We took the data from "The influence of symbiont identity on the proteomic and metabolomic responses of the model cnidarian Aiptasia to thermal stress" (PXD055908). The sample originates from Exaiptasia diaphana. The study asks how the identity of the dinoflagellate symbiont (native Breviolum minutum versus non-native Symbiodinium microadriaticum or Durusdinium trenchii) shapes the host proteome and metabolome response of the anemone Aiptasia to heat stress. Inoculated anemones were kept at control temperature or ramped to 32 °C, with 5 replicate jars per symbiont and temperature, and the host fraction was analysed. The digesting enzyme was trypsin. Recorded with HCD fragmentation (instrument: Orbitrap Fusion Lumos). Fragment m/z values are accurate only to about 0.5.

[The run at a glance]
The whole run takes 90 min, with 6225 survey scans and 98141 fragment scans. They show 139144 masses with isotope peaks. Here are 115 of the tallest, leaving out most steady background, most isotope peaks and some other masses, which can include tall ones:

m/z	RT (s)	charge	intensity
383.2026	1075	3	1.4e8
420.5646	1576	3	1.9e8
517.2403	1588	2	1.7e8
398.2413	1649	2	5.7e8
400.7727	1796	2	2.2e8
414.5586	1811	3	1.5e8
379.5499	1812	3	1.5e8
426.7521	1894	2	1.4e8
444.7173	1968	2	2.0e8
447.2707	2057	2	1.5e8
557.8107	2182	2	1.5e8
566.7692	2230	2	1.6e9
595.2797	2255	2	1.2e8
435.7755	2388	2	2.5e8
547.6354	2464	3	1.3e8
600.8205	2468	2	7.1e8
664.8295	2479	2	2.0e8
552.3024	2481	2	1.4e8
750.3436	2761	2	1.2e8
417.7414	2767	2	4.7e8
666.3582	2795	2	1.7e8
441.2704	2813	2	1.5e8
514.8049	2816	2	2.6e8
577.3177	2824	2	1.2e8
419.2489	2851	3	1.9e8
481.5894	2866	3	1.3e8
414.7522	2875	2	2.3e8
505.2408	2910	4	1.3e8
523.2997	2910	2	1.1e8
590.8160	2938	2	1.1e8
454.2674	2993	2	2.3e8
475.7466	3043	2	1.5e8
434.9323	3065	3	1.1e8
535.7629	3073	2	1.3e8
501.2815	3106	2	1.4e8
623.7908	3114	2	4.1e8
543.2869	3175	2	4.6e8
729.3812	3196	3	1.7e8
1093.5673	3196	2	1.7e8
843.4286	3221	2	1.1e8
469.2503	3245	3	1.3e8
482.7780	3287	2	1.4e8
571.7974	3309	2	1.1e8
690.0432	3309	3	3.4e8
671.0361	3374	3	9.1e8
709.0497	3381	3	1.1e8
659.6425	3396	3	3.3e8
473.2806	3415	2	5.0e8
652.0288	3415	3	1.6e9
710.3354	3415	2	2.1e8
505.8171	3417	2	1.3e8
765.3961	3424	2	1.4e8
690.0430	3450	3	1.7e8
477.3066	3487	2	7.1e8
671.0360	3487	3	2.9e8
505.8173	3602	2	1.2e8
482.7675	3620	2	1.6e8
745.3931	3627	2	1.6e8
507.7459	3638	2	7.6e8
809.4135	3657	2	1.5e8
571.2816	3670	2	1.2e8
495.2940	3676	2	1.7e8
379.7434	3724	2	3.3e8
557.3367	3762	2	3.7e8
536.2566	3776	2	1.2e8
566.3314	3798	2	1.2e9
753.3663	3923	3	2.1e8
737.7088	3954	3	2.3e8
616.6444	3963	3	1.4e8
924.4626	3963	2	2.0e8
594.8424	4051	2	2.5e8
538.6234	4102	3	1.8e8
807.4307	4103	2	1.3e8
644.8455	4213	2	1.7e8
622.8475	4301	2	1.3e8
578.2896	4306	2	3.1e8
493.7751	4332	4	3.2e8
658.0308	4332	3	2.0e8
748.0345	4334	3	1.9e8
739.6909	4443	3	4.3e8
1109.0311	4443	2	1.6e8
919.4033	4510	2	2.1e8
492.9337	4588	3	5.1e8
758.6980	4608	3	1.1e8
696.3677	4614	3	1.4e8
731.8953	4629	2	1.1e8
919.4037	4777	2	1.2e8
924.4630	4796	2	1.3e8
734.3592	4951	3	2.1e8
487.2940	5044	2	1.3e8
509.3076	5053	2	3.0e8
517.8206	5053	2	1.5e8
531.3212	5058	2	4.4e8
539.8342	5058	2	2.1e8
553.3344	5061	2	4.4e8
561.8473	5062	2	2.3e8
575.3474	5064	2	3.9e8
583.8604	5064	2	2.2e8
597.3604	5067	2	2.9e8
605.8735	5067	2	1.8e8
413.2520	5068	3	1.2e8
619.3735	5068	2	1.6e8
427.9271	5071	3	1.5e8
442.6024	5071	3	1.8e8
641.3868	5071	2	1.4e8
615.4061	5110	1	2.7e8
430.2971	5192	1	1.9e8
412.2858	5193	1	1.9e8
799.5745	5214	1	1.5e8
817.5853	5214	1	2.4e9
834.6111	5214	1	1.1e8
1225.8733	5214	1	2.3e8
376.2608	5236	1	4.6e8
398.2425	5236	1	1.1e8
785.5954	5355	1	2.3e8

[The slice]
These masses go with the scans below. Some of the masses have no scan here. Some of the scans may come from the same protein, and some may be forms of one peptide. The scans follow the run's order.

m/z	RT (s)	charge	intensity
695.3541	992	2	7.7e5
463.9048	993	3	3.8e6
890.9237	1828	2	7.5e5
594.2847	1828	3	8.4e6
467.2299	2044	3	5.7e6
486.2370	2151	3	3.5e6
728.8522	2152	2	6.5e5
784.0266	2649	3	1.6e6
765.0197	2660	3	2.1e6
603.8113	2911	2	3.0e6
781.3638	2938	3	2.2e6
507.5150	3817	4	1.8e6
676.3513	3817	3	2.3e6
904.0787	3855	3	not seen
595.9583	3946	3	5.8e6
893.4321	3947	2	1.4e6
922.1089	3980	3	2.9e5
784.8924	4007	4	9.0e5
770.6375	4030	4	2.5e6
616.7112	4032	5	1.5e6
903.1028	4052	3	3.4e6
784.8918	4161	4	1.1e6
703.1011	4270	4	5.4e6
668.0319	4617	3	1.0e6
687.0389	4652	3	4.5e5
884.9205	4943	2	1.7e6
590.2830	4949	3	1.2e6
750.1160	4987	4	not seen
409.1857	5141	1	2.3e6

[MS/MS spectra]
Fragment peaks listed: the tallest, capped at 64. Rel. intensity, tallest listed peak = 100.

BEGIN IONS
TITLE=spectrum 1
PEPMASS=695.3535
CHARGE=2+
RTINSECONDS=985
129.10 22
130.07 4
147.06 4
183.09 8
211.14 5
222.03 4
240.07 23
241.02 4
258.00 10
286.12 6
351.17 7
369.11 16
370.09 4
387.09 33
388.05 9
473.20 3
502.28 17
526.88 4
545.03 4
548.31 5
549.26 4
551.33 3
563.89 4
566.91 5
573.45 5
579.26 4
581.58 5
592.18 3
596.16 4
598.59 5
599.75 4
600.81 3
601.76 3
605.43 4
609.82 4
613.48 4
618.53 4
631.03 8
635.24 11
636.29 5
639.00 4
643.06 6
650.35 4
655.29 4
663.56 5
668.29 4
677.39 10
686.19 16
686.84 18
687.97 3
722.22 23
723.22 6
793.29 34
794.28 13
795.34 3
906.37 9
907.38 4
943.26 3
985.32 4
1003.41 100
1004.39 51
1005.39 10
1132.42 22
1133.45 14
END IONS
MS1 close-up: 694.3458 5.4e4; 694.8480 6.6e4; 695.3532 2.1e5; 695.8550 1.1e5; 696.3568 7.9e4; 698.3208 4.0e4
Likeliest peptide: EKEPIASSTNTGR
Assignment confidence: 99%
Source protein: Spectrin alpha chain (A0A913XIN2)
Assignments: 548.31 is y5; 635.24 is y6; 722.22 is y7; 793.29 is y8; 906.37 is y9; 1003.41 is y10; 502.28 is y10++; 1132.42 is y11; 631.03 is y12++; 258.00 is b2; 387.09 is b3; 668.29 is b6; 943.26 is b9; 985.32 is y10-H2O; 240.07 is b2-H2O; 369.11 is b3-H2O; 579.26 is b5-H2O; 650.35 is b6-H2O; 686.19 is precursor-H2O++; 388.05 is b3 isotope; 636.29 is y6 isotope; 723.22 is y7 isotope; 794.28 is y8 isotope; 907.38 is y9 isotope; 1004.39 is y10 isotope; 1133.45 is y11 isotope

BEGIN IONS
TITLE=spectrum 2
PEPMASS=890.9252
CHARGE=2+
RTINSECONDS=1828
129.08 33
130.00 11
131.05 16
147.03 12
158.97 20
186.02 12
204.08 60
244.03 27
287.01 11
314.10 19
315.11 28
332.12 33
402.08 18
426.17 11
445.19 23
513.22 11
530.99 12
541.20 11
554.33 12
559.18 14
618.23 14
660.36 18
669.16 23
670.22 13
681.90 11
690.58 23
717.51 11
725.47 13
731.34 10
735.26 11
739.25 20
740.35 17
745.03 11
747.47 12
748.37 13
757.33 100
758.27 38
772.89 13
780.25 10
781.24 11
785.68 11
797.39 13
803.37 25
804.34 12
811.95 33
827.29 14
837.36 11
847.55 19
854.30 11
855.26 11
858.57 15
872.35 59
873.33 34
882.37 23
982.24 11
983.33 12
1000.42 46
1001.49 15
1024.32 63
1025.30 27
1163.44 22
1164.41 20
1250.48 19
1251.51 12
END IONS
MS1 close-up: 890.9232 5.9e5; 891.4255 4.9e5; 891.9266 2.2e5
Likeliest peptide: SAQDESYKDPTNLQGK
Assignment confidence: 99%
Source protein: Spectrin alpha chain (A0A913XIN2)
Assignments: 147.03 is y1; 204.08 is y2; 332.12 is y3; 445.19 is y4; 559.18 is y5; 660.36 is y6; 757.33 is y7; 872.35 is y8; 1000.42 is y9; 1163.44 is y10; 1250.48 is y11; 811.95 is y14++; 847.55 is y15++; 158.97 is b2; 287.01 is b3; 402.08 is b4; 530.99 is b5; 618.23 is b6; 781.24 is b7; 1024.32 is b9; 129.08 is y1-H2O; 186.02 is y2-H2O; 314.10 is y3-H2O; 315.11 is y3-NH3; 541.20 is y5-H2O; 854.30 is y8-H2O; 131.05 is a2; 758.27 is y7 isotope; 873.33 is y8 isotope; 1001.49 is y9 isotope; 1025.30 is b9 isotope; 1164.41 is y10 isotope; 1251.51 is y11 isotope

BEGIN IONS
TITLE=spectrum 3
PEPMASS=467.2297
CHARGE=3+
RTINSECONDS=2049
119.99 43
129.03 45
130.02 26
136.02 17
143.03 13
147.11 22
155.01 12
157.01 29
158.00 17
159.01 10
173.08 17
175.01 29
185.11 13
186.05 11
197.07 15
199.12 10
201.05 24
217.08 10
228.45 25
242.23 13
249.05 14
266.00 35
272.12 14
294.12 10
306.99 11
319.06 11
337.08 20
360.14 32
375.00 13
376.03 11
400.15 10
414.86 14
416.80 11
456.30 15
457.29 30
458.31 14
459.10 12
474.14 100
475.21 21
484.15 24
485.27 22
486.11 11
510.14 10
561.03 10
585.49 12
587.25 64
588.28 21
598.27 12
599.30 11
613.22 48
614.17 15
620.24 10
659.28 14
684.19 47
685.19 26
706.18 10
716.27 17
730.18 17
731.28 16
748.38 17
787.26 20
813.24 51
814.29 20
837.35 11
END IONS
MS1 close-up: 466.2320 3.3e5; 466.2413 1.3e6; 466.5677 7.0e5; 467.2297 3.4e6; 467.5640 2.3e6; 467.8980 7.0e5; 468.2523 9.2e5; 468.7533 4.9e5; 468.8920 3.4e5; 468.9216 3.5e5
Likeliest peptide: HQAFEAELNANR
Assignment confidence: 99%
Source protein: Spectrin alpha chain (A0A913XIN2)
Assignments: 175.01 is y1; 360.14 is y3; 474.14 is y4; 587.25 is y5; 294.12 is y5++; 716.27 is y6; 787.26 is y7; 266.00 is b2; 337.08 is b3; 484.15 is b4; 684.19 is b6; 813.24 is b7; 157.01 is y1-H2O; 249.05 is b2-NH3; 319.06 is b3-H2O; 613.22 is b5 or b11++; 119.99 is Imm-F; 475.21 is y4 isotope; 588.28 is y5 isotope; 685.19 is b6 isotope; 814.29 is b7 isotope

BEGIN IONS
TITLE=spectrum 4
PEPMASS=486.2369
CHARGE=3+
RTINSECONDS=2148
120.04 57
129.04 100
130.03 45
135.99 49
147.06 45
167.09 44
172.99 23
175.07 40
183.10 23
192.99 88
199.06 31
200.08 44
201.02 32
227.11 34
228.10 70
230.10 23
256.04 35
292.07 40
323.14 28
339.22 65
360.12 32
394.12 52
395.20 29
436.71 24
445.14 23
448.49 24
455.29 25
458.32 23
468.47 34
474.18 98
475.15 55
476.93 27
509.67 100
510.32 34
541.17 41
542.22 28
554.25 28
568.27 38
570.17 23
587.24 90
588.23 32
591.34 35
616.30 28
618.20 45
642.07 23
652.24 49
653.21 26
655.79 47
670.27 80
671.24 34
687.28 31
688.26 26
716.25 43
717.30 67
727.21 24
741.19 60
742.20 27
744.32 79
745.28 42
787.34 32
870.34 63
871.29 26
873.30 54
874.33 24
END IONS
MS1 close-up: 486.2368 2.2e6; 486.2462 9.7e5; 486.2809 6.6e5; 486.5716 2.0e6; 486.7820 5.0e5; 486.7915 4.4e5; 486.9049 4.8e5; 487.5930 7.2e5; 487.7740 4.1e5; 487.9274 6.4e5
Likeliest peptide: H(+57.02)QAFEAELNANR
Assignment confidence: 45%
Close rivals: (+57.02)-HQAFEAELNANR [25%]
The peaks do not settle the modification site.
Source protein: Spectrin alpha chain (A0A913XIN2), if the peptide is right
Assignments (best match): 175.07 is y1; 360.12 is y3; 474.18 is y4; 587.24 is y5; 716.25 is y6; 787.34 is y7; 568.27 is y10++; 323.14 is b2; 541.17 is b4; 670.27 is b5; 741.19 is b6; 870.34 is b7; 642.07 is b11++; 570.17 is y5-NH3; 652.24 is b5-H2O; 167.09 is a1; 394.12 is b3 or y7++; 120.04 is Imm-F; 588.23 is y5 isotope; 671.24 is b5 isotope; 742.20 is b6 isotope; 871.29 is b7 isotope

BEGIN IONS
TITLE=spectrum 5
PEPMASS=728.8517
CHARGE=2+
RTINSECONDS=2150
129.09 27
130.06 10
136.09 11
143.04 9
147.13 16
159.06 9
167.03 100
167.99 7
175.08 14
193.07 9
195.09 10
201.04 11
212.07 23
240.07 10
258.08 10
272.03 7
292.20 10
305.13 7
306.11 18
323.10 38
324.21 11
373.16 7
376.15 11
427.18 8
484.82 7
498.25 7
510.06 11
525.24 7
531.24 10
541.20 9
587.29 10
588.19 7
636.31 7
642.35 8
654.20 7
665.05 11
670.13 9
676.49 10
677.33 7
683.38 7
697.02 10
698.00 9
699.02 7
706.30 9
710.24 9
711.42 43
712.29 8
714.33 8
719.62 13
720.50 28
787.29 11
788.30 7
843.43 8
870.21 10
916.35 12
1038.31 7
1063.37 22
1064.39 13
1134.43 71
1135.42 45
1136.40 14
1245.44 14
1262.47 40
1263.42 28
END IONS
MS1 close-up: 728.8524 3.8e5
Relative to scan 3, this peptide measures about 57.02 Da heavier. Shared peaks include scan 3's y1, y5 and y7. Moved by the same mass: scan 3's b2 to 323.10, b4 to 541.20, b7 to 870.21.
Likeliest peptide: H(+57.02)QAFEAELNANR
Assignment confidence: 80%
Close rivals: (+57.02)-HQAFEAELNANR [10%]
The peaks do not settle the modification site.
Source protein: Spectrin alpha chain (A0A913XIN2)
Assignments (best match): 175.08 is y1; 587.29 is y5; 787.29 is y7; 916.35 is y8; 1063.37 is y9; 1134.43 is y10; 1262.47 is y11; 323.10 is b2; 541.20 is b4; 670.13 is b5; 870.21 is b7; 272.03 is y2-NH3; 1245.44 is y11-NH3; 305.13 is b2-H2O; 306.11 is b2-NH3; 376.15 is b3-H2O; 167.03 is a1; 719.62 is precursor-H2O++; 788.30 is y7 isotope; 1064.39 is y9 isotope; 1135.42 is y10 isotope; 1263.42 is y11 isotope

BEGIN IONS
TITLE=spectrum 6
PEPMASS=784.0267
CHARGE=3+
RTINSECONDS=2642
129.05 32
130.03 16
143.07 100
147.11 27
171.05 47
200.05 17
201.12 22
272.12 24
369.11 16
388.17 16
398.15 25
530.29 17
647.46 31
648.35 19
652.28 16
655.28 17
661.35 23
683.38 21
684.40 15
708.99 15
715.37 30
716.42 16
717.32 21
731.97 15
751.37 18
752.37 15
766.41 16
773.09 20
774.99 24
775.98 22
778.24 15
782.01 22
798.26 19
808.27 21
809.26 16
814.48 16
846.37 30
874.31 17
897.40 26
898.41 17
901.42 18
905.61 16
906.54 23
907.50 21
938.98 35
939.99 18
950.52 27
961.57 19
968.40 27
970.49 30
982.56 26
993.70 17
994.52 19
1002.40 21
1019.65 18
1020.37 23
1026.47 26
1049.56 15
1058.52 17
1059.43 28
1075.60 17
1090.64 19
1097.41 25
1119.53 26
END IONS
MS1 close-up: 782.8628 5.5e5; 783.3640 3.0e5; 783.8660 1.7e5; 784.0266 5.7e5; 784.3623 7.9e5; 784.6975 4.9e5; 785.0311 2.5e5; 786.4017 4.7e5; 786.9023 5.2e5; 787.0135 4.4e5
Likeliest peptide: AVESSGQEM(+15.99)LNEGH(+57.02)FASDQIK
Assignment confidence: 70%
Source protein: Spectrin alpha chain (A0A913XIN2), if the peptide is right
Assignments: 147.11 is y1; 388.17 is y3; 661.35 is y6; 808.27 is y7; 1002.40 is y8; 1059.43 is y9; 530.29 is y9++; 652.28 is y11++; 782.01 is y13++; 846.37 is y14++; 938.98 is y16++; 982.56 is y17++; 1090.64 is y19++; 171.05 is b2; 129.05 is y1-H2O; 369.11 is b4-H2O; 143.07 is a2; 272.12 is a3; 778.24 is precursor-H2O+++

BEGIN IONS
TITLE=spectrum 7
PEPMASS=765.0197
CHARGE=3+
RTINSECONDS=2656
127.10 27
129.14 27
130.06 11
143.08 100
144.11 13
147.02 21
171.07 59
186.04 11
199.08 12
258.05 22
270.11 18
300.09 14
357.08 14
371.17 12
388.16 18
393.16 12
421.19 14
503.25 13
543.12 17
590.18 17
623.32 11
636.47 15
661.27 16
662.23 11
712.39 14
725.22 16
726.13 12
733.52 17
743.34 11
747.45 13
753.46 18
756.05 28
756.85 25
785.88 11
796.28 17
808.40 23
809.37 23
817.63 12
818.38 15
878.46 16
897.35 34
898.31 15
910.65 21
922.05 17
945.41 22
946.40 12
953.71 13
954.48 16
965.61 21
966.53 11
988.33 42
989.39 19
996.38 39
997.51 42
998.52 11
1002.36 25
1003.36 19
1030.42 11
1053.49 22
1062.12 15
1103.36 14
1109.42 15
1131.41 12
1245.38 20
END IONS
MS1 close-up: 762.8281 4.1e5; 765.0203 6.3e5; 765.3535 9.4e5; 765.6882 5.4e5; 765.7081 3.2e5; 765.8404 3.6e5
Likeliest peptide: AVESSGQEM(+15.99)LNEGHFASDQIK
Assignment confidence: 99%
Source protein: Spectrin alpha chain (A0A913XIN2)
Assignments: 147.02 is y1; 388.16 is y3; 503.25 is y4; 590.18 is y5; 661.27 is y6; 808.40 is y7; 945.41 is y8; 1002.36 is y9; 1131.41 is y10; 1245.38 is y11; 623.32 is y11++; 753.46 is y13++; 910.65 is y16++; 997.51 is y18++; 1062.12 is y19++; 171.07 is b2; 300.09 is b3; 743.34 is b14++; 371.17 is y3-NH3; 988.33 is y18-H2O++; 1030.42 is b10-H2O; 143.08 is a2; 953.71 is y17++ or b18++; 946.40 is y8 isotope; 1003.36 is y9 isotope

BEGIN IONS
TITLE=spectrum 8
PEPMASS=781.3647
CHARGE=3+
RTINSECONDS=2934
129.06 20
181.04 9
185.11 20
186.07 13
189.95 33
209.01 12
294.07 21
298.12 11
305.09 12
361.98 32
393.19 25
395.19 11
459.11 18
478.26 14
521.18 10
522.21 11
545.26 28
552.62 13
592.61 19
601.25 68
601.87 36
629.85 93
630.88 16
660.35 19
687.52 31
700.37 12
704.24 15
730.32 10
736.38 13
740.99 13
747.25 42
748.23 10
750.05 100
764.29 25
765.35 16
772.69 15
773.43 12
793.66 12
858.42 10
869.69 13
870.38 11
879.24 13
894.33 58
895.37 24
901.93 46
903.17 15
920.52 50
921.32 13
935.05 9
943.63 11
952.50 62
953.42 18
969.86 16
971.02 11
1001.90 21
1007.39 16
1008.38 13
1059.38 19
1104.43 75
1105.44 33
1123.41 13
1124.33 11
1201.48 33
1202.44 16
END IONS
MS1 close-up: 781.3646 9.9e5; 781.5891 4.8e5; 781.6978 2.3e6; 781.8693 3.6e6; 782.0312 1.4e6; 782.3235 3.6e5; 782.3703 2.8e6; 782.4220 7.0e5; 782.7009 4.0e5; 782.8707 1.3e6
Likeliest peptide: EPIVTSEDYGKDEDSAQAM(+15.99)LK
Assignment confidence: 99%
Source protein: Spectrin alpha chain (A0A913XIN2)
Assignments: 478.26 is y4; 764.29 is y7; 879.24 is y8; 1123.41 is y10; 736.38 is y13++; 858.42 is y15++; 901.93 is y16++; 952.50 is y17++; 1001.90 is y18++; 129.06 is y1-H2O; 660.35 is y6-NH3; 209.01 is b2-H2O; 522.21 is b5-H2O; 765.35 is y7 isotope; 1124.33 is y10 isotope

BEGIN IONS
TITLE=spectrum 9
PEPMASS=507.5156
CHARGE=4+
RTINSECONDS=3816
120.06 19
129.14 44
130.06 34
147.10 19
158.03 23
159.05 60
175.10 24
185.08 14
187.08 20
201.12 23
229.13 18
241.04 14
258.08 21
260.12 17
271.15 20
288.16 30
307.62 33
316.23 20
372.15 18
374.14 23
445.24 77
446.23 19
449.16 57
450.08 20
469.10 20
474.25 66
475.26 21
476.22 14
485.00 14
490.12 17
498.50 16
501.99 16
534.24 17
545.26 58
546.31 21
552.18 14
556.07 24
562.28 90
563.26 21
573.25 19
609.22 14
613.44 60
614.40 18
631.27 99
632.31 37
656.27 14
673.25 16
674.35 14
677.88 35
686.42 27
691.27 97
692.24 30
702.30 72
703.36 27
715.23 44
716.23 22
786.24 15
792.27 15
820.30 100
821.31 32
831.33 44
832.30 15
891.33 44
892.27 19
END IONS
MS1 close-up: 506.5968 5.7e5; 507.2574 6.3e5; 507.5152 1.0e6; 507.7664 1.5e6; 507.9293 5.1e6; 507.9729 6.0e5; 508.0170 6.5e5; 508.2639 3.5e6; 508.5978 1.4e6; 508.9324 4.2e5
Likeliest peptide: LKQFLHDVEDEQAWIR
Assignment confidence: 99%
Source protein: Spectrin alpha chain (A0A913XIN2)
Assignments: 175.10 is y1; 288.16 is y2; 474.25 is y3; 545.26 is y4; 673.25 is y5; 573.25 is y9++; 631.27 is y10++; 556.07 is b9++; 613.44 is b10++; 677.88 is b11++; 158.03 is y1-NH3; 271.15 is y2-NH3; 120.06 is Imm-F; 159.05 is Imm-W; 475.26 is y3 isotope; 546.31 is y4 isotope

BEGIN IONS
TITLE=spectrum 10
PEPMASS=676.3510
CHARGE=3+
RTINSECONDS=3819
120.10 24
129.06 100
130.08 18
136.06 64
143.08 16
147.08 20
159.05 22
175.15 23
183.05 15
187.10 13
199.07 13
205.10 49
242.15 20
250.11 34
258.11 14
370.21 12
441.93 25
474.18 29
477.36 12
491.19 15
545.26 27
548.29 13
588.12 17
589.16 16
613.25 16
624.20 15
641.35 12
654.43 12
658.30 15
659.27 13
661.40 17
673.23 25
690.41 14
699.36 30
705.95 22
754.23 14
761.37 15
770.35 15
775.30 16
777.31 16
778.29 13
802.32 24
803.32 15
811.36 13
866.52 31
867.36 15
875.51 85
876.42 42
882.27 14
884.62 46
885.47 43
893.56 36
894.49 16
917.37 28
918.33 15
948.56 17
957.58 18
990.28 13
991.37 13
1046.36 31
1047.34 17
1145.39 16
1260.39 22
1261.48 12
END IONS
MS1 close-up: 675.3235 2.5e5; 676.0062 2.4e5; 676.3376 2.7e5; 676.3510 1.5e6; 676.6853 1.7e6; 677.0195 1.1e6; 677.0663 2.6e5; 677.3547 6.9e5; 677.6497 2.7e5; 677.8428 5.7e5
Same neutral mass as scan 9, at another charge and at about the same time. Recurring here: that scan's y1, y3, y4 and y5.
Likeliest peptide: LKQFLHDVEDEQAWIR
Assignment confidence: 99%
Source protein: Spectrin alpha chain (A0A913XIN2)
Assignments: 175.15 is y1; 474.18 is y3; 545.26 is y4; 673.23 is y5; 802.32 is y6; 917.37 is y7; 1046.36 is y8; 1145.39 is y9; 1260.39 is y10; 699.36 is y11++; 893.56 is y14++; 957.58 is y15++; 242.15 is b2; 370.21 is b3; 882.27 is b7; 441.93 is b7++; 491.19 is b8++; 777.31 is b13++; 690.41 is y11-H2O++; 948.56 is y15-H2O++; 613.25 is b10++ or b5-NH3; 120.10 is Imm-F; 159.05 is Imm-W; 803.32 is y6 isotope; 918.33 is y7 isotope; 1047.34 is y8 isotope; 1261.48 is y10 isotope

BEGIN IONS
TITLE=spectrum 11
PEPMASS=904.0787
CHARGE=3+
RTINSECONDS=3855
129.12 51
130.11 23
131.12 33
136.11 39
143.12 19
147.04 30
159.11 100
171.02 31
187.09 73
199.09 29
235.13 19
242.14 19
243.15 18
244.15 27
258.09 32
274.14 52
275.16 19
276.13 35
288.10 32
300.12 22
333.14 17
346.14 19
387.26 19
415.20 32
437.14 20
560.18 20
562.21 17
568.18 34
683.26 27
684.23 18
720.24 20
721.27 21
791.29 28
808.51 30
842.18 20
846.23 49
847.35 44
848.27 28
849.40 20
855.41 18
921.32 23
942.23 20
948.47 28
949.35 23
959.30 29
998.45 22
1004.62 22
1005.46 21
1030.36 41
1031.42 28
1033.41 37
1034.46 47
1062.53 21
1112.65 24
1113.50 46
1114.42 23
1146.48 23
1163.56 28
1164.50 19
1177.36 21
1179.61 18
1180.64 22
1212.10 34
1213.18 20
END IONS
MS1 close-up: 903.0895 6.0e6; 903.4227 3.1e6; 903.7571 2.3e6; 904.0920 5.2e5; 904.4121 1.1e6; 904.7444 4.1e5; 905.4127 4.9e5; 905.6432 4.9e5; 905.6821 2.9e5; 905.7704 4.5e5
Likeliest peptide: SVTPTTDISDKEC(+57.02)VM(+15.99)ALYDYEEK
Assignment confidence: 99%
Source protein: Spectrin alpha chain (A0A913XIN2)
Assignments: 147.04 is y1; 276.13 is y2; 568.18 is y4; 683.26 is y5; 846.23 is y6; 959.30 is y7; 1030.36 is y8; 1177.36 is y9; 948.47 is y15++; 1062.53 is y17++; 1163.56 is y19++; 1212.10 is y20++; 808.51 is y20+++; 842.18 is y21+++; 187.09 is b2; 288.10 is b3; 129.12 is y1-H2O; 258.09 is y2-H2O; 159.11 is a2; 136.11 is Imm-Y; 1031.42 is y8 isotope

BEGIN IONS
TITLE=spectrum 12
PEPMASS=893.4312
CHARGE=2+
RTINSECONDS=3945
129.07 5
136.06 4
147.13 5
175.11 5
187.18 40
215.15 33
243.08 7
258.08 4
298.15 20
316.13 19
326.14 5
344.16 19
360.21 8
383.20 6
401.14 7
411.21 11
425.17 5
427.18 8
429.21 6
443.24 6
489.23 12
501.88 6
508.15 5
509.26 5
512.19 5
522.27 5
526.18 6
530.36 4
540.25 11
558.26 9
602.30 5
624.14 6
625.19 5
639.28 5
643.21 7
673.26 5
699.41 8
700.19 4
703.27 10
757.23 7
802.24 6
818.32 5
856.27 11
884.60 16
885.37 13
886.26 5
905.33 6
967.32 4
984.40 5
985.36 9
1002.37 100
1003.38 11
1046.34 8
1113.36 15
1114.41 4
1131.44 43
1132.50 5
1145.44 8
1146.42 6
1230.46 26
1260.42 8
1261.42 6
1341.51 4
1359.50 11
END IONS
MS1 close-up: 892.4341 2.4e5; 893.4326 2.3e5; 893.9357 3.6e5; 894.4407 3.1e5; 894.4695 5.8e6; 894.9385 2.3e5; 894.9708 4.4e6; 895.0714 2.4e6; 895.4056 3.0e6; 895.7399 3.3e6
Compared with scan 10, this peptide measures about 241.18 Da lighter. Shared peaks include that scan's y1, y5, y6, y8, y9, y10 and y11++.
Likeliest peptide: QFLHDVEDEQAWIR
Assignment confidence: 90%
Source protein: Spectrin alpha chain (A0A913XIN2)
Assignments: 175.11 is y1; 673.26 is y5; 802.24 is y6; 1046.34 is y8; 1145.44 is y9; 1260.42 is y10; 699.41 is y11++; 526.18 is b4; 984.40 is b8; 1113.36 is b9; 258.08 is b2-H2O; 508.15 is b4-H2O; 624.14 is b5-NH3; 967.32 is b8-NH3; 884.60 is precursor-H2O++; 1114.41 is b9 isotope; 1146.42 is y9 isotope; 1261.42 is y10 isotope

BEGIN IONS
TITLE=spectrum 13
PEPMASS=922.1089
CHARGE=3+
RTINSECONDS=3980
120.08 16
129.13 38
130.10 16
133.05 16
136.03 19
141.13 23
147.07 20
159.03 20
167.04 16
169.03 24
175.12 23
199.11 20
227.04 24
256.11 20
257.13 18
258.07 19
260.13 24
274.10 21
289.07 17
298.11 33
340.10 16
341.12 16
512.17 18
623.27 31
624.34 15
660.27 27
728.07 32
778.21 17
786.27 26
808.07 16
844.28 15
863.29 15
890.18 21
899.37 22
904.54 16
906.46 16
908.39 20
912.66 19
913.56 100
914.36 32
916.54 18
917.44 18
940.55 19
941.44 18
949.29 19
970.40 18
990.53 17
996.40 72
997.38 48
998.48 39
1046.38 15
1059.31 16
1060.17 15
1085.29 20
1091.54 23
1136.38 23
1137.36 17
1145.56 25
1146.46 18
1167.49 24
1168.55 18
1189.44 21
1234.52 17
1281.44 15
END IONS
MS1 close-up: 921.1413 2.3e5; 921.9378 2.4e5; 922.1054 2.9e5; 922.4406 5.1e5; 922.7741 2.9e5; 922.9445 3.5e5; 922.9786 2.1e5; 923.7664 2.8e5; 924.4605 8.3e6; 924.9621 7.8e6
Likeliest peptide: APEID(+57.02)SVVQQQQALDDKYDELM(+15.99)R
Assignment confidence: 35%
Source protein: Spectrin alpha chain (A0A913XIN2), if the peptide is right
Assignments: 175.12 is y1; 340.10 is y5++; 970.40 is y7; 1085.29 is y8; 949.29 is y15++; 1091.54 is y18++; 728.07 is y18+++; 169.03 is b2; 298.11 is b3; 996.40 is b9; 141.13 is a2; 1234.52 is y20++ or b11-H2O; 136.03 is Imm-Y; 997.38 is b9 isotope

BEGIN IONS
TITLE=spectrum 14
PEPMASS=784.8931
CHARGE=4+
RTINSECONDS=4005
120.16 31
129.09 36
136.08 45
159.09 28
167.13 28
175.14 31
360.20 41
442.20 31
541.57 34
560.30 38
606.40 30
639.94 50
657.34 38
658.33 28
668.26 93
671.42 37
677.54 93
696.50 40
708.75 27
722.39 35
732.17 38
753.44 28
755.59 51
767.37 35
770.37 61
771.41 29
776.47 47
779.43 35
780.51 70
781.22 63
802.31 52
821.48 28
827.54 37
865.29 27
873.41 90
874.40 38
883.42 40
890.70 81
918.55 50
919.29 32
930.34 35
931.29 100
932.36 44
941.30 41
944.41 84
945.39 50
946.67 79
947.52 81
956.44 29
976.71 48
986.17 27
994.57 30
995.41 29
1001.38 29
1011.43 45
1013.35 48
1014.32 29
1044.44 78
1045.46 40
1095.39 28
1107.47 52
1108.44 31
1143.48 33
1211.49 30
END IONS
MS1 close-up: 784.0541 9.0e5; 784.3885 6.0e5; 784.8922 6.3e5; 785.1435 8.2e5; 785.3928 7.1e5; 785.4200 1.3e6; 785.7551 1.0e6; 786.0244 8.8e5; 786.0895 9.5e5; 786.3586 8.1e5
Likeliest peptide: NRLDAVDATGHQLISEDH(+57.02)YASELIQQR
Assignment confidence: 50%
Close rivals: NRLDAVDATGHQLISEDHYASE(+57.02)LIQQR [10%]; NRLDAVDATGHQLISED(+57.02)HYASELIQQR [10%]
The peaks do not settle the modification site.
Source protein: Spectrin alpha chain (A0A913XIN2), if the peptide is right
Assignments (best match): 175.14 is y1; 657.34 is y5; 873.41 is y7; 944.41 is y8; 1107.47 is y9; 930.34 is y15++; 956.44 is b9; 1013.35 is b10; 639.94 is b12++; 696.50 is b13++; 677.54 is b18+++; 827.54 is b22+++; 865.29 is b23+++; 821.48 is b22-H2O+++; 708.75 is y11++ or y17+++; 918.55 is b17++ or y24+++; 780.51 is precursor-H2O++++; 136.08 is Imm-Y; 874.40 is y7 isotope; 945.39 is y8 isotope; 1014.32 is b10 isotope; 1108.44 is y9 isotope

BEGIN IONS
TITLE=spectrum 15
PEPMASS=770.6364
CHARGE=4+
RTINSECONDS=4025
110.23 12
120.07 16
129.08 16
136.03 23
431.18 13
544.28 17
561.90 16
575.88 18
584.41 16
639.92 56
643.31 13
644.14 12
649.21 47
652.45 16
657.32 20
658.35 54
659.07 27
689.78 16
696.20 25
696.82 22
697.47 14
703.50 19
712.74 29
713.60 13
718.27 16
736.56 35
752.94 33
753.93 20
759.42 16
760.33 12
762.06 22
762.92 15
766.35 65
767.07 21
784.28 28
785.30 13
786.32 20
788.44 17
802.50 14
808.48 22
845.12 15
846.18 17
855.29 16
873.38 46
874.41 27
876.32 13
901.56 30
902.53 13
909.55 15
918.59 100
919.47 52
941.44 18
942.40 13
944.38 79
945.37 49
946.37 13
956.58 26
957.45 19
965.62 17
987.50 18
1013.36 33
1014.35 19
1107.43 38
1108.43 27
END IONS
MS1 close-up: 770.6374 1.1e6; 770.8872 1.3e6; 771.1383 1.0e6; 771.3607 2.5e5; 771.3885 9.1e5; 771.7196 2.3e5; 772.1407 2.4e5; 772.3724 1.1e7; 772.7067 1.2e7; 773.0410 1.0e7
Likeliest peptide: NRLDAVDATGHQLISEDHYASELIQQR
Assignment confidence: 99%
Source protein: Spectrin alpha chain (A0A913XIN2)
Assignments: 431.18 is y3; 544.28 is y4; 657.32 is y5; 786.32 is y6; 873.38 is y7; 944.38 is y8; 1107.43 is y9; 788.44 is y13++; 845.12 is y14++; 901.56 is y15++; 965.62 is y16++; 784.28 is b7; 855.29 is b8; 1013.36 is b10; 575.88 is b11++; 639.92 is b12++; 696.20 is b13++; 752.94 is b14++; 918.59 is b17++; 658.35 is b18+++; 909.55 is b17-H2O++; 785.30 is b7 isotope; 874.41 is y7 isotope; 945.37 is y8 isotope; 1014.35 is b10 isotope; 1108.43 is y9 isotope

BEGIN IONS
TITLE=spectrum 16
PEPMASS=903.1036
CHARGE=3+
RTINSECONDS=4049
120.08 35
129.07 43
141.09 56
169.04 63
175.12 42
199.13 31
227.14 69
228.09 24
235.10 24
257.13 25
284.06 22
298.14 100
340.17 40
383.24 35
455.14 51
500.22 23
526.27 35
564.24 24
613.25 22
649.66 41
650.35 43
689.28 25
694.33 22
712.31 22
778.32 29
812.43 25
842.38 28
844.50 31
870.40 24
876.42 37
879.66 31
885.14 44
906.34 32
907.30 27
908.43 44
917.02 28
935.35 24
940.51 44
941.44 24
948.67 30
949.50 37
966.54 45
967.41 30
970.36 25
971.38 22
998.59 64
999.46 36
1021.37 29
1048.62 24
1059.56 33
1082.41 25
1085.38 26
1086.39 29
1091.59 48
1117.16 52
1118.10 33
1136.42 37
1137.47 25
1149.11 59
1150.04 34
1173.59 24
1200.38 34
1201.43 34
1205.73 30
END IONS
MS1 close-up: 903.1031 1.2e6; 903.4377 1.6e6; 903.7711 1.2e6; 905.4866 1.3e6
Likeliest peptide: APEIDSVVQQQQALDDKYDELM(+15.99)R
Assignment confidence: 99%
Source protein: Spectrin alpha chain (A0A913XIN2)
Assignments: 175.12 is y1; 564.24 is y4; 842.38 is y6; 970.36 is y7; 1085.38 is y8; 1200.38 is y9; 885.14 is y14++; 998.59 is y16++; 1091.59 is y18++; 1149.11 is y19++; 1205.73 is y20++; 879.66 is y22+++; 169.04 is b2; 298.14 is b3; 526.27 is b5; 613.25 is b6; 712.31 is b7; 694.33 is b7-H2O; 141.09 is a2

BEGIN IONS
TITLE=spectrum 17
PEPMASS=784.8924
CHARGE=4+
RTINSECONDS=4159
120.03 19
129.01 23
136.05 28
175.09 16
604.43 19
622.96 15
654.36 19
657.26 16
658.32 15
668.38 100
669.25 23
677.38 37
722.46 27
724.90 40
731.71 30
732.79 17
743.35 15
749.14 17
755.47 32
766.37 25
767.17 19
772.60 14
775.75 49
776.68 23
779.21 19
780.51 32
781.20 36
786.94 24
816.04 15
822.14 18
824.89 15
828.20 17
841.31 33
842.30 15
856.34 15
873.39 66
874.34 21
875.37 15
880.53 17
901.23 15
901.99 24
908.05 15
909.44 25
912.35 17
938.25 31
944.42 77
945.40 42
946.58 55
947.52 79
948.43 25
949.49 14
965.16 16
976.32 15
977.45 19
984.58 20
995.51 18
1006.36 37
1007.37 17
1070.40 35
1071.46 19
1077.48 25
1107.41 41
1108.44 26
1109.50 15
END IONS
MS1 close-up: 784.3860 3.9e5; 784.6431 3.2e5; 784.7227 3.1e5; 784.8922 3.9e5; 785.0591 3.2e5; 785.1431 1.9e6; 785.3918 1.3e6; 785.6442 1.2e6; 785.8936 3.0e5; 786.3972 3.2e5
Against scan 15, this peptide measures about 57.02 Da heavier. Shared peaks include scan 15's y5, y7, y8, y9 and y15++. Shifted by that mass, divided by the ion's charge: that scan's b7 to 841.31, b8 to 912.35, b10 to 1070.40, b11++ to 604.43, b12++ to 668.38.
Likeliest peptide: NRLDAVD(+57.02)ATGHQLISEDHYASELIQQR
Assignment confidence: 65%
Close rivals: NRLD(+57.02)AVDATGHQLISEDHYASELIQQR [15%]
The peaks do not settle the modification site.
Source protein: Spectrin alpha chain (A0A913XIN2), if the peptide is right
Assignments (best match): 175.09 is y1; 657.26 is y5; 873.39 is y7; 944.42 is y8; 1107.41 is y9; 622.96 is y10++; 901.23 is y15++; 841.31 is b7; 912.35 is b8; 1070.40 is b10; 604.43 is b11++; 668.38 is b12++; 724.90 is b13++; 781.20 is b14++; 824.89 is b15++; 677.38 is b18+++; 755.47 is b20+++; 816.04 is b15-H2O++; 1006.36 is b18-H2O++; 856.34 is y7-NH3 or y22+++; 780.51 is precursor-H2O++++; 842.30 is b7 isotope; 874.34 is y7 isotope; 945.40 is y8 isotope; 1071.46 is b10 isotope; 1108.44 is y9 isotope

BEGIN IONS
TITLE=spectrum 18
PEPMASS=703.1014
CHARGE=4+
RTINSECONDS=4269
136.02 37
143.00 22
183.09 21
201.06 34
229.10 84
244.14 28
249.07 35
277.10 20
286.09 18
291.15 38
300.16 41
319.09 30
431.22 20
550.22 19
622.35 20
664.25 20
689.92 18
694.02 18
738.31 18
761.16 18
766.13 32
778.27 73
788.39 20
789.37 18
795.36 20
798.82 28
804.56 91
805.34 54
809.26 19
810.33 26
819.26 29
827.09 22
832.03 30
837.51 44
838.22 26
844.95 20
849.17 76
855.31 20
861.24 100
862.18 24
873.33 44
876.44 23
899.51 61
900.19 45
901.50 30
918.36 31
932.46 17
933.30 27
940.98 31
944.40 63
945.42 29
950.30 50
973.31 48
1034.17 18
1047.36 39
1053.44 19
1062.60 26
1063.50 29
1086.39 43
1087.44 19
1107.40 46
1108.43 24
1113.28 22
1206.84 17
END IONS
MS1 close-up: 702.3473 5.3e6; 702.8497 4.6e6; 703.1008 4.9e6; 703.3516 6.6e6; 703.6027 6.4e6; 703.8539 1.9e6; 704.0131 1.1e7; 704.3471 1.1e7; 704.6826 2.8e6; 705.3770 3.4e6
Against scan 15, this peptide measures about 270.14 Da lighter. Shared peaks include that scan's y3, y7, y8, y9, y13++, y14++ and y15++.
Likeliest peptide: LDAVDATGHQLISEDHYASELIQQR
Assignment confidence: 99%
Source protein: Spectrin alpha chain (A0A913XIN2)
Assignments: 431.22 is y3; 873.33 is y7; 944.40 is y8; 1107.40 is y9; 788.39 is y13++; 844.95 is y14++; 901.50 is y15++; 1034.17 is y17++; 689.92 is y17+++; 1062.60 is y18++; 1113.28 is y19++; 766.13 is y20+++; 804.56 is y21+++; 837.51 is y22+++; 861.24 is y23+++; 899.51 is y24+++; 229.10 is b2; 300.16 is b3; 933.30 is b17++; 286.09 is y2-NH3; 1053.44 is y18-H2O++; 201.06 is a2; 855.31 is y7-H2O or y23-H2O+++; 136.02 is Imm-Y; 945.42 is y8 isotope; 1108.43 is y9 isotope

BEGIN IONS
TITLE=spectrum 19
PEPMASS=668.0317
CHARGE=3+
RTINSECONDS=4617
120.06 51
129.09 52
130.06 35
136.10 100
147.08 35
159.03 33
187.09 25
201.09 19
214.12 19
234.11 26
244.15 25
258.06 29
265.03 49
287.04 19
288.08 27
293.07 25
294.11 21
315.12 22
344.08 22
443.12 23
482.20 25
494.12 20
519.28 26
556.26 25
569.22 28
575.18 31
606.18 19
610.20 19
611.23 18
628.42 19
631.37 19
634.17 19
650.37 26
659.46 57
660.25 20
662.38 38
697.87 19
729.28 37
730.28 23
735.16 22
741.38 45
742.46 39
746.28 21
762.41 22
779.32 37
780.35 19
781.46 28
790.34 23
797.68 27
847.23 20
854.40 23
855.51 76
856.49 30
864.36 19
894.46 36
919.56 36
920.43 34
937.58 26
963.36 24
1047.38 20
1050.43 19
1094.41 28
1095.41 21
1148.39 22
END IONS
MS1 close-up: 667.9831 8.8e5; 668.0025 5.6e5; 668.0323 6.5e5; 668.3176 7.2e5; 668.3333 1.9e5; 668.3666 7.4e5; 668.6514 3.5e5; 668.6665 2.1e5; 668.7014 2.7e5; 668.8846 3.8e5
Likeliest peptide: KGDILTLLNASNKDWWK
Assignment confidence: 99%
Source protein: Spectrin alpha chain (A0A913XIN2)
Assignments: 147.08 is y1; 519.28 is y3; 634.17 is y4; 762.41 is y5; 963.36 is y7; 482.20 is y7++; 1148.39 is y9; 575.18 is y9++; 631.37 is y10++; 937.58 is y16++; 628.42 is b6; 741.38 is b7; 854.40 is b8; 129.09 is y1-H2O; 919.56 is b16-H2O++; 315.12 is y2-H2O or b6++; 662.38 is precursor-H2O+++; 159.03 is Imm-W

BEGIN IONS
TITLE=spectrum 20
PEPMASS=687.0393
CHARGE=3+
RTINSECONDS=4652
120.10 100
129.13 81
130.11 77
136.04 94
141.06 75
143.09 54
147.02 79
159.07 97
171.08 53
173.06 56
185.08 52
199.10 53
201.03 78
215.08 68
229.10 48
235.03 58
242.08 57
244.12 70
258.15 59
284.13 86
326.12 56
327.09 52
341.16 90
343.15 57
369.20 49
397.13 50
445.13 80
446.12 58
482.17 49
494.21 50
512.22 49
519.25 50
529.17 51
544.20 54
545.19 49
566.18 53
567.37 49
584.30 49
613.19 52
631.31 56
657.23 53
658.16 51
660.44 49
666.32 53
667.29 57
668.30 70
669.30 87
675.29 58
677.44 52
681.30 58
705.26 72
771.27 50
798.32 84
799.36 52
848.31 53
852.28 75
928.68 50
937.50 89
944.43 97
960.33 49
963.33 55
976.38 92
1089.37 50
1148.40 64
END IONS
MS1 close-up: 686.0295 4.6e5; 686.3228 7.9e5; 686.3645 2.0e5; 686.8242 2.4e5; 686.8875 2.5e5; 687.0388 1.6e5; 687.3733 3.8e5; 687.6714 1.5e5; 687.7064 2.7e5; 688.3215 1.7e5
Likeliest peptide: (+57.02)-KGDILTLLNASNKDWWK
Assignment confidence: 40%
Close rivals: KGD(+57.02)ILTLLNASNKDWWK [20%]
The peaks do not settle the modification site.
Source protein: Spectrin alpha chain (A0A913XIN2), if the peptide is right
Assignments (best match): 147.02 is y1; 519.25 is y3; 963.33 is y7; 1148.40 is y9; 631.31 is y10++; 937.50 is y16++; 584.30 is b5; 343.15 is b6++; 798.32 is b7; 771.27 is b14++; 215.08 is a2; 681.30 is precursor-H2O+++; 159.07 is Imm-W; 799.36 is b7 isotope

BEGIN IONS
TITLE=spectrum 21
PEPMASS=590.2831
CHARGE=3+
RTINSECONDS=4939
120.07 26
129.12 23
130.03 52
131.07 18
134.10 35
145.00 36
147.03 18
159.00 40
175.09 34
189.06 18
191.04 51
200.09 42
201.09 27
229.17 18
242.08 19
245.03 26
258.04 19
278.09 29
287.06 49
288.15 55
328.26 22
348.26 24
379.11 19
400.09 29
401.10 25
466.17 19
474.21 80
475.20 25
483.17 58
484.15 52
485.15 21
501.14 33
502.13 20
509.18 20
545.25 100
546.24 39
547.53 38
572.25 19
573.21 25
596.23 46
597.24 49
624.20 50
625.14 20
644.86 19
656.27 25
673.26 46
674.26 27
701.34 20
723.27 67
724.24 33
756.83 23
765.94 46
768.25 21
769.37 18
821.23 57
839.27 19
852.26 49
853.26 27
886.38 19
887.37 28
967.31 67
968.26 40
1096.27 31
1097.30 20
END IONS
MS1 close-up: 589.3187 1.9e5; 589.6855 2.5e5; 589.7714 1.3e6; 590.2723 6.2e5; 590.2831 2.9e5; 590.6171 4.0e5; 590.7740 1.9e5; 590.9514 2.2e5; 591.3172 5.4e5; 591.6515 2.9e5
Against scan 12, the neutral mass is about 17.02 Da lighter. Shared peaks include scan 12's y1 and y5. Shifted by that mass: scan 12's b4 to 509.18, b8 to 967.31, b9 to 1096.27.
Likeliest peptide: (-17.03)-QFLHDVEDEQAWIR
Assignment confidence: 99%
Source protein: Spectrin alpha chain (A0A913XIN2)
Assignments: 175.09 is y1; 288.15 is y2; 474.21 is y3; 545.25 is y4; 673.26 is y5; 573.21 is y9++; 509.18 is b4; 624.20 is b5; 723.27 is b6; 852.26 is b7; 967.31 is b8; 1096.27 is b9; 656.27 is y5-NH3; 242.08 is b2-NH3; 120.07 is Imm-F; 159.00 is Imm-W; 475.20 is y3 isotope; 546.24 is y4 isotope; 625.14 is b5 isotope; 724.24 is b6 isotope; 853.26 is b7 isotope; 968.26 is b8 isotope; 1097.30 is b9 isotope

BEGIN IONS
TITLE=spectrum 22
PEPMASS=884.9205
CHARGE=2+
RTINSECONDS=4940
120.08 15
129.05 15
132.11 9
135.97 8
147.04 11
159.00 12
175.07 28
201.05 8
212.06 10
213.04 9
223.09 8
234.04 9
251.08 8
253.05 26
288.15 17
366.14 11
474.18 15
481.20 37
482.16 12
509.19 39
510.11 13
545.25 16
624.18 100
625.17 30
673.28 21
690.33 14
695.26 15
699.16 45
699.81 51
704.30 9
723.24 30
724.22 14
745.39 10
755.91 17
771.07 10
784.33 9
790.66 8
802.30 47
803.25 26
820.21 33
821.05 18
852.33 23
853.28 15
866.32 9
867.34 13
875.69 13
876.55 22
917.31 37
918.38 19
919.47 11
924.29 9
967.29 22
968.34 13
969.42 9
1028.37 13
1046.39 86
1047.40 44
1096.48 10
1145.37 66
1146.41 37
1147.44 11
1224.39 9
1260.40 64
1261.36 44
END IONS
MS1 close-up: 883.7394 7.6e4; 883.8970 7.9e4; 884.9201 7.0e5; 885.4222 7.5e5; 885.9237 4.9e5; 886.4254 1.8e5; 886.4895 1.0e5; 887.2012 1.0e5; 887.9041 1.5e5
Same neutral mass as scan 21, at another charge and at about the same time. Recurring here: that scan's b7, b8, b9, y1, y2, y3, y4 and y5.
Likeliest peptide: (-17.03)-QFLHDVEDEQAWIR
Assignment confidence: 99%
Source protein: Spectrin alpha chain (A0A913XIN2)
Assignments: 175.07 is y1; 288.15 is y2; 474.18 is y3; 545.25 is y4; 673.28 is y5; 802.30 is y6; 917.31 is y7; 1046.39 is y8; 1145.37 is y9; 1260.40 is y10; 699.81 is y11++; 755.91 is y12++; 509.19 is b4; 624.18 is b5; 723.24 is b6; 852.33 is b7; 967.29 is b8; 1096.48 is b9; 1224.39 is b10; 784.33 is y6-H2O; 1028.37 is y8-H2O; 481.20 is a4; 695.26 is a6; 875.69 is precursor-H2O++; 120.08 is Imm-F; 159.00 is Imm-W; 510.11 is b4 isotope; 625.17 is b5 isotope; 724.22 is b6 isotope; 803.25 is y6 isotope; 853.28 is b7 isotope; 918.38 is y7 isotope; 968.34 is b8 isotope; 1047.40 is y8 isotope; 1146.41 is y9 isotope; 1261.36 is y10 isotope

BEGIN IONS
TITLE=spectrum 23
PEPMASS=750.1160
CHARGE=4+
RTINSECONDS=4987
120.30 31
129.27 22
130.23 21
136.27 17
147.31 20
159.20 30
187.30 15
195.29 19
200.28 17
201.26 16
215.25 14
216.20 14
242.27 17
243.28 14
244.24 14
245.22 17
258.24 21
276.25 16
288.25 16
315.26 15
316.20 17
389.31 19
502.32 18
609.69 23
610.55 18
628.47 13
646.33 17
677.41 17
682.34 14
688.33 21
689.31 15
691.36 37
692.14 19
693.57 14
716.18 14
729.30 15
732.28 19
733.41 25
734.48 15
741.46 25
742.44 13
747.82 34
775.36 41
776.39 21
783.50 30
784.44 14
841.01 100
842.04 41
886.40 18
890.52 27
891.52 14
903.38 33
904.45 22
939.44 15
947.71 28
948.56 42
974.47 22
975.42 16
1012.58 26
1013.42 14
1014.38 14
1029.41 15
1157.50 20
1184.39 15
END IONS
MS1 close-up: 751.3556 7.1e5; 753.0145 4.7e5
Likeliest peptide: GHLDDSLQSHQYLADVDEAQSWLLEK
Assignment confidence: 99%
Source protein: Spectrin alpha chain (A0A913XIN2)
Assignments: 389.31 is y3; 195.29 is y3++; 502.32 is y4; 688.33 is y5; 775.36 is y6; 903.38 is y7; 974.47 is y8; 691.36 is b12++; 747.82 is b13++; 783.50 is b14++; 841.01 is b15++; 1012.58 is b18++; 886.40 is y7-NH3; 609.69 is b11++ or y10++; 890.52 is y15++ or b16++; 776.39 is y6 isotope; 904.45 is y7 isotope; 975.42 is y8 isotope

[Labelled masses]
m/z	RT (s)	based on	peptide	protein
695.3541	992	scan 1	EKEPIASSTNTGR	Spectrin alpha chain (A0A913XIN2)
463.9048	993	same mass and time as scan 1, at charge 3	EKEPIASSTNTGR	Spectrin alpha chain (A0A913XIN2)
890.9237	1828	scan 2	SAQDESYKDPTNLQGK	Spectrin alpha chain (A0A913XIN2)
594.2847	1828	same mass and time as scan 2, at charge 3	SAQDESYKDPTNLQGK	Spectrin alpha chain (A0A913XIN2)
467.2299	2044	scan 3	HQAFEAELNANR	Spectrin alpha chain (A0A913XIN2)
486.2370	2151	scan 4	H(+57.02)QAFEAELNANR (only a guess)	Spectrin alpha chain (A0A913XIN2), if the peptide is right
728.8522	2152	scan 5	H(+57.02)QAFEAELNANR (site uncertain)	Spectrin alpha chain (A0A913XIN2)
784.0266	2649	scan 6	AVESSGQEM(+15.99)LNEGH(+57.02)FASDQIK (uncertain)	Spectrin alpha chain (A0A913XIN2), if the peptide is right
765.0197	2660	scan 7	AVESSGQEM(+15.99)LNEGHFASDQIK	Spectrin alpha chain (A0A913XIN2)
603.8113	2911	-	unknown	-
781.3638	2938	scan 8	EPIVTSEDYGKDEDSAQAM(+15.99)LK	Spectrin alpha chain (A0A913XIN2)
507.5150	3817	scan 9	LKQFLHDVEDEQAWIR	Spectrin alpha chain (A0A913XIN2)
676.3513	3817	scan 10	LKQFLHDVEDEQAWIR	Spectrin alpha chain (A0A913XIN2)
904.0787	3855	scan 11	SVTPTTDISDKEC(+57.02)VM(+15.99)ALYDYEEK	Spectrin alpha chain (A0A913XIN2)
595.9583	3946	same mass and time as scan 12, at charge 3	QFLHDVEDEQAWIR	Spectrin alpha chain (A0A913XIN2)
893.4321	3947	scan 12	QFLHDVEDEQAWIR	Spectrin alpha chain (A0A913XIN2)
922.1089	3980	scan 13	APEID(+57.02)SVVQQQQALDDKYDELM(+15.99)R (only a guess)	Spectrin alpha chain (A0A913XIN2), if the peptide is right
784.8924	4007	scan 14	NRLDAVDATGHQLISEDH(+57.02)YASELIQQR (only a guess)	Spectrin alpha chain (A0A913XIN2), if the peptide is right
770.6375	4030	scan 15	NRLDAVDATGHQLISEDHYASELIQQR	Spectrin alpha chain (A0A913XIN2)
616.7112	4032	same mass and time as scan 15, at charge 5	NRLDAVDATGHQLISEDHYASELIQQR	Spectrin alpha chain (A0A913XIN2)
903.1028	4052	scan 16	APEIDSVVQQQQALDDKYDELM(+15.99)R	Spectrin alpha chain (A0A913XIN2)
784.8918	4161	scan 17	NRLDAVD(+57.02)ATGHQLISEDHYASELIQQR (uncertain)	Spectrin alpha chain (A0A913XIN2), if the peptide is right
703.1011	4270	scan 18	LDAVDATGHQLISEDHYASELIQQR	Spectrin alpha chain (A0A913XIN2)
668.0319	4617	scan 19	KGDILTLLNASNKDWWK	Spectrin alpha chain (A0A913XIN2)
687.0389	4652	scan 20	(+57.02)-KGDILTLLNASNKDWWK (only a guess)	Spectrin alpha chain (A0A913XIN2), if the peptide is right
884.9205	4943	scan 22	(-17.03)-QFLHDVEDEQAWIR	Spectrin alpha chain (A0A913XIN2)
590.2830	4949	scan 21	(-17.03)-QFLHDVEDEQAWIR	Spectrin alpha chain (A0A913XIN2)
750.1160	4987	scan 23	GHLDDSLQSHQYLADVDEAQSWLLEK	Spectrin alpha chain (A0A913XIN2)
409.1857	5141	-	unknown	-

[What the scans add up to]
- Scans 1, 2, 3, 5, 7, 8, 9, 10, 11, 12, 15, 16, 18, 19, 21, 22 and 23: 13 peptides of Spectrin alpha chain (A0A913XIN2). These scans cover residues 599-614, 618-656, 789-817, 845-865, 887-933, 961-983, 992-1008 and 1039-1061 of its 2413 residues. Scans 4, 6, 13, 14, 17 and 20 may belong here too.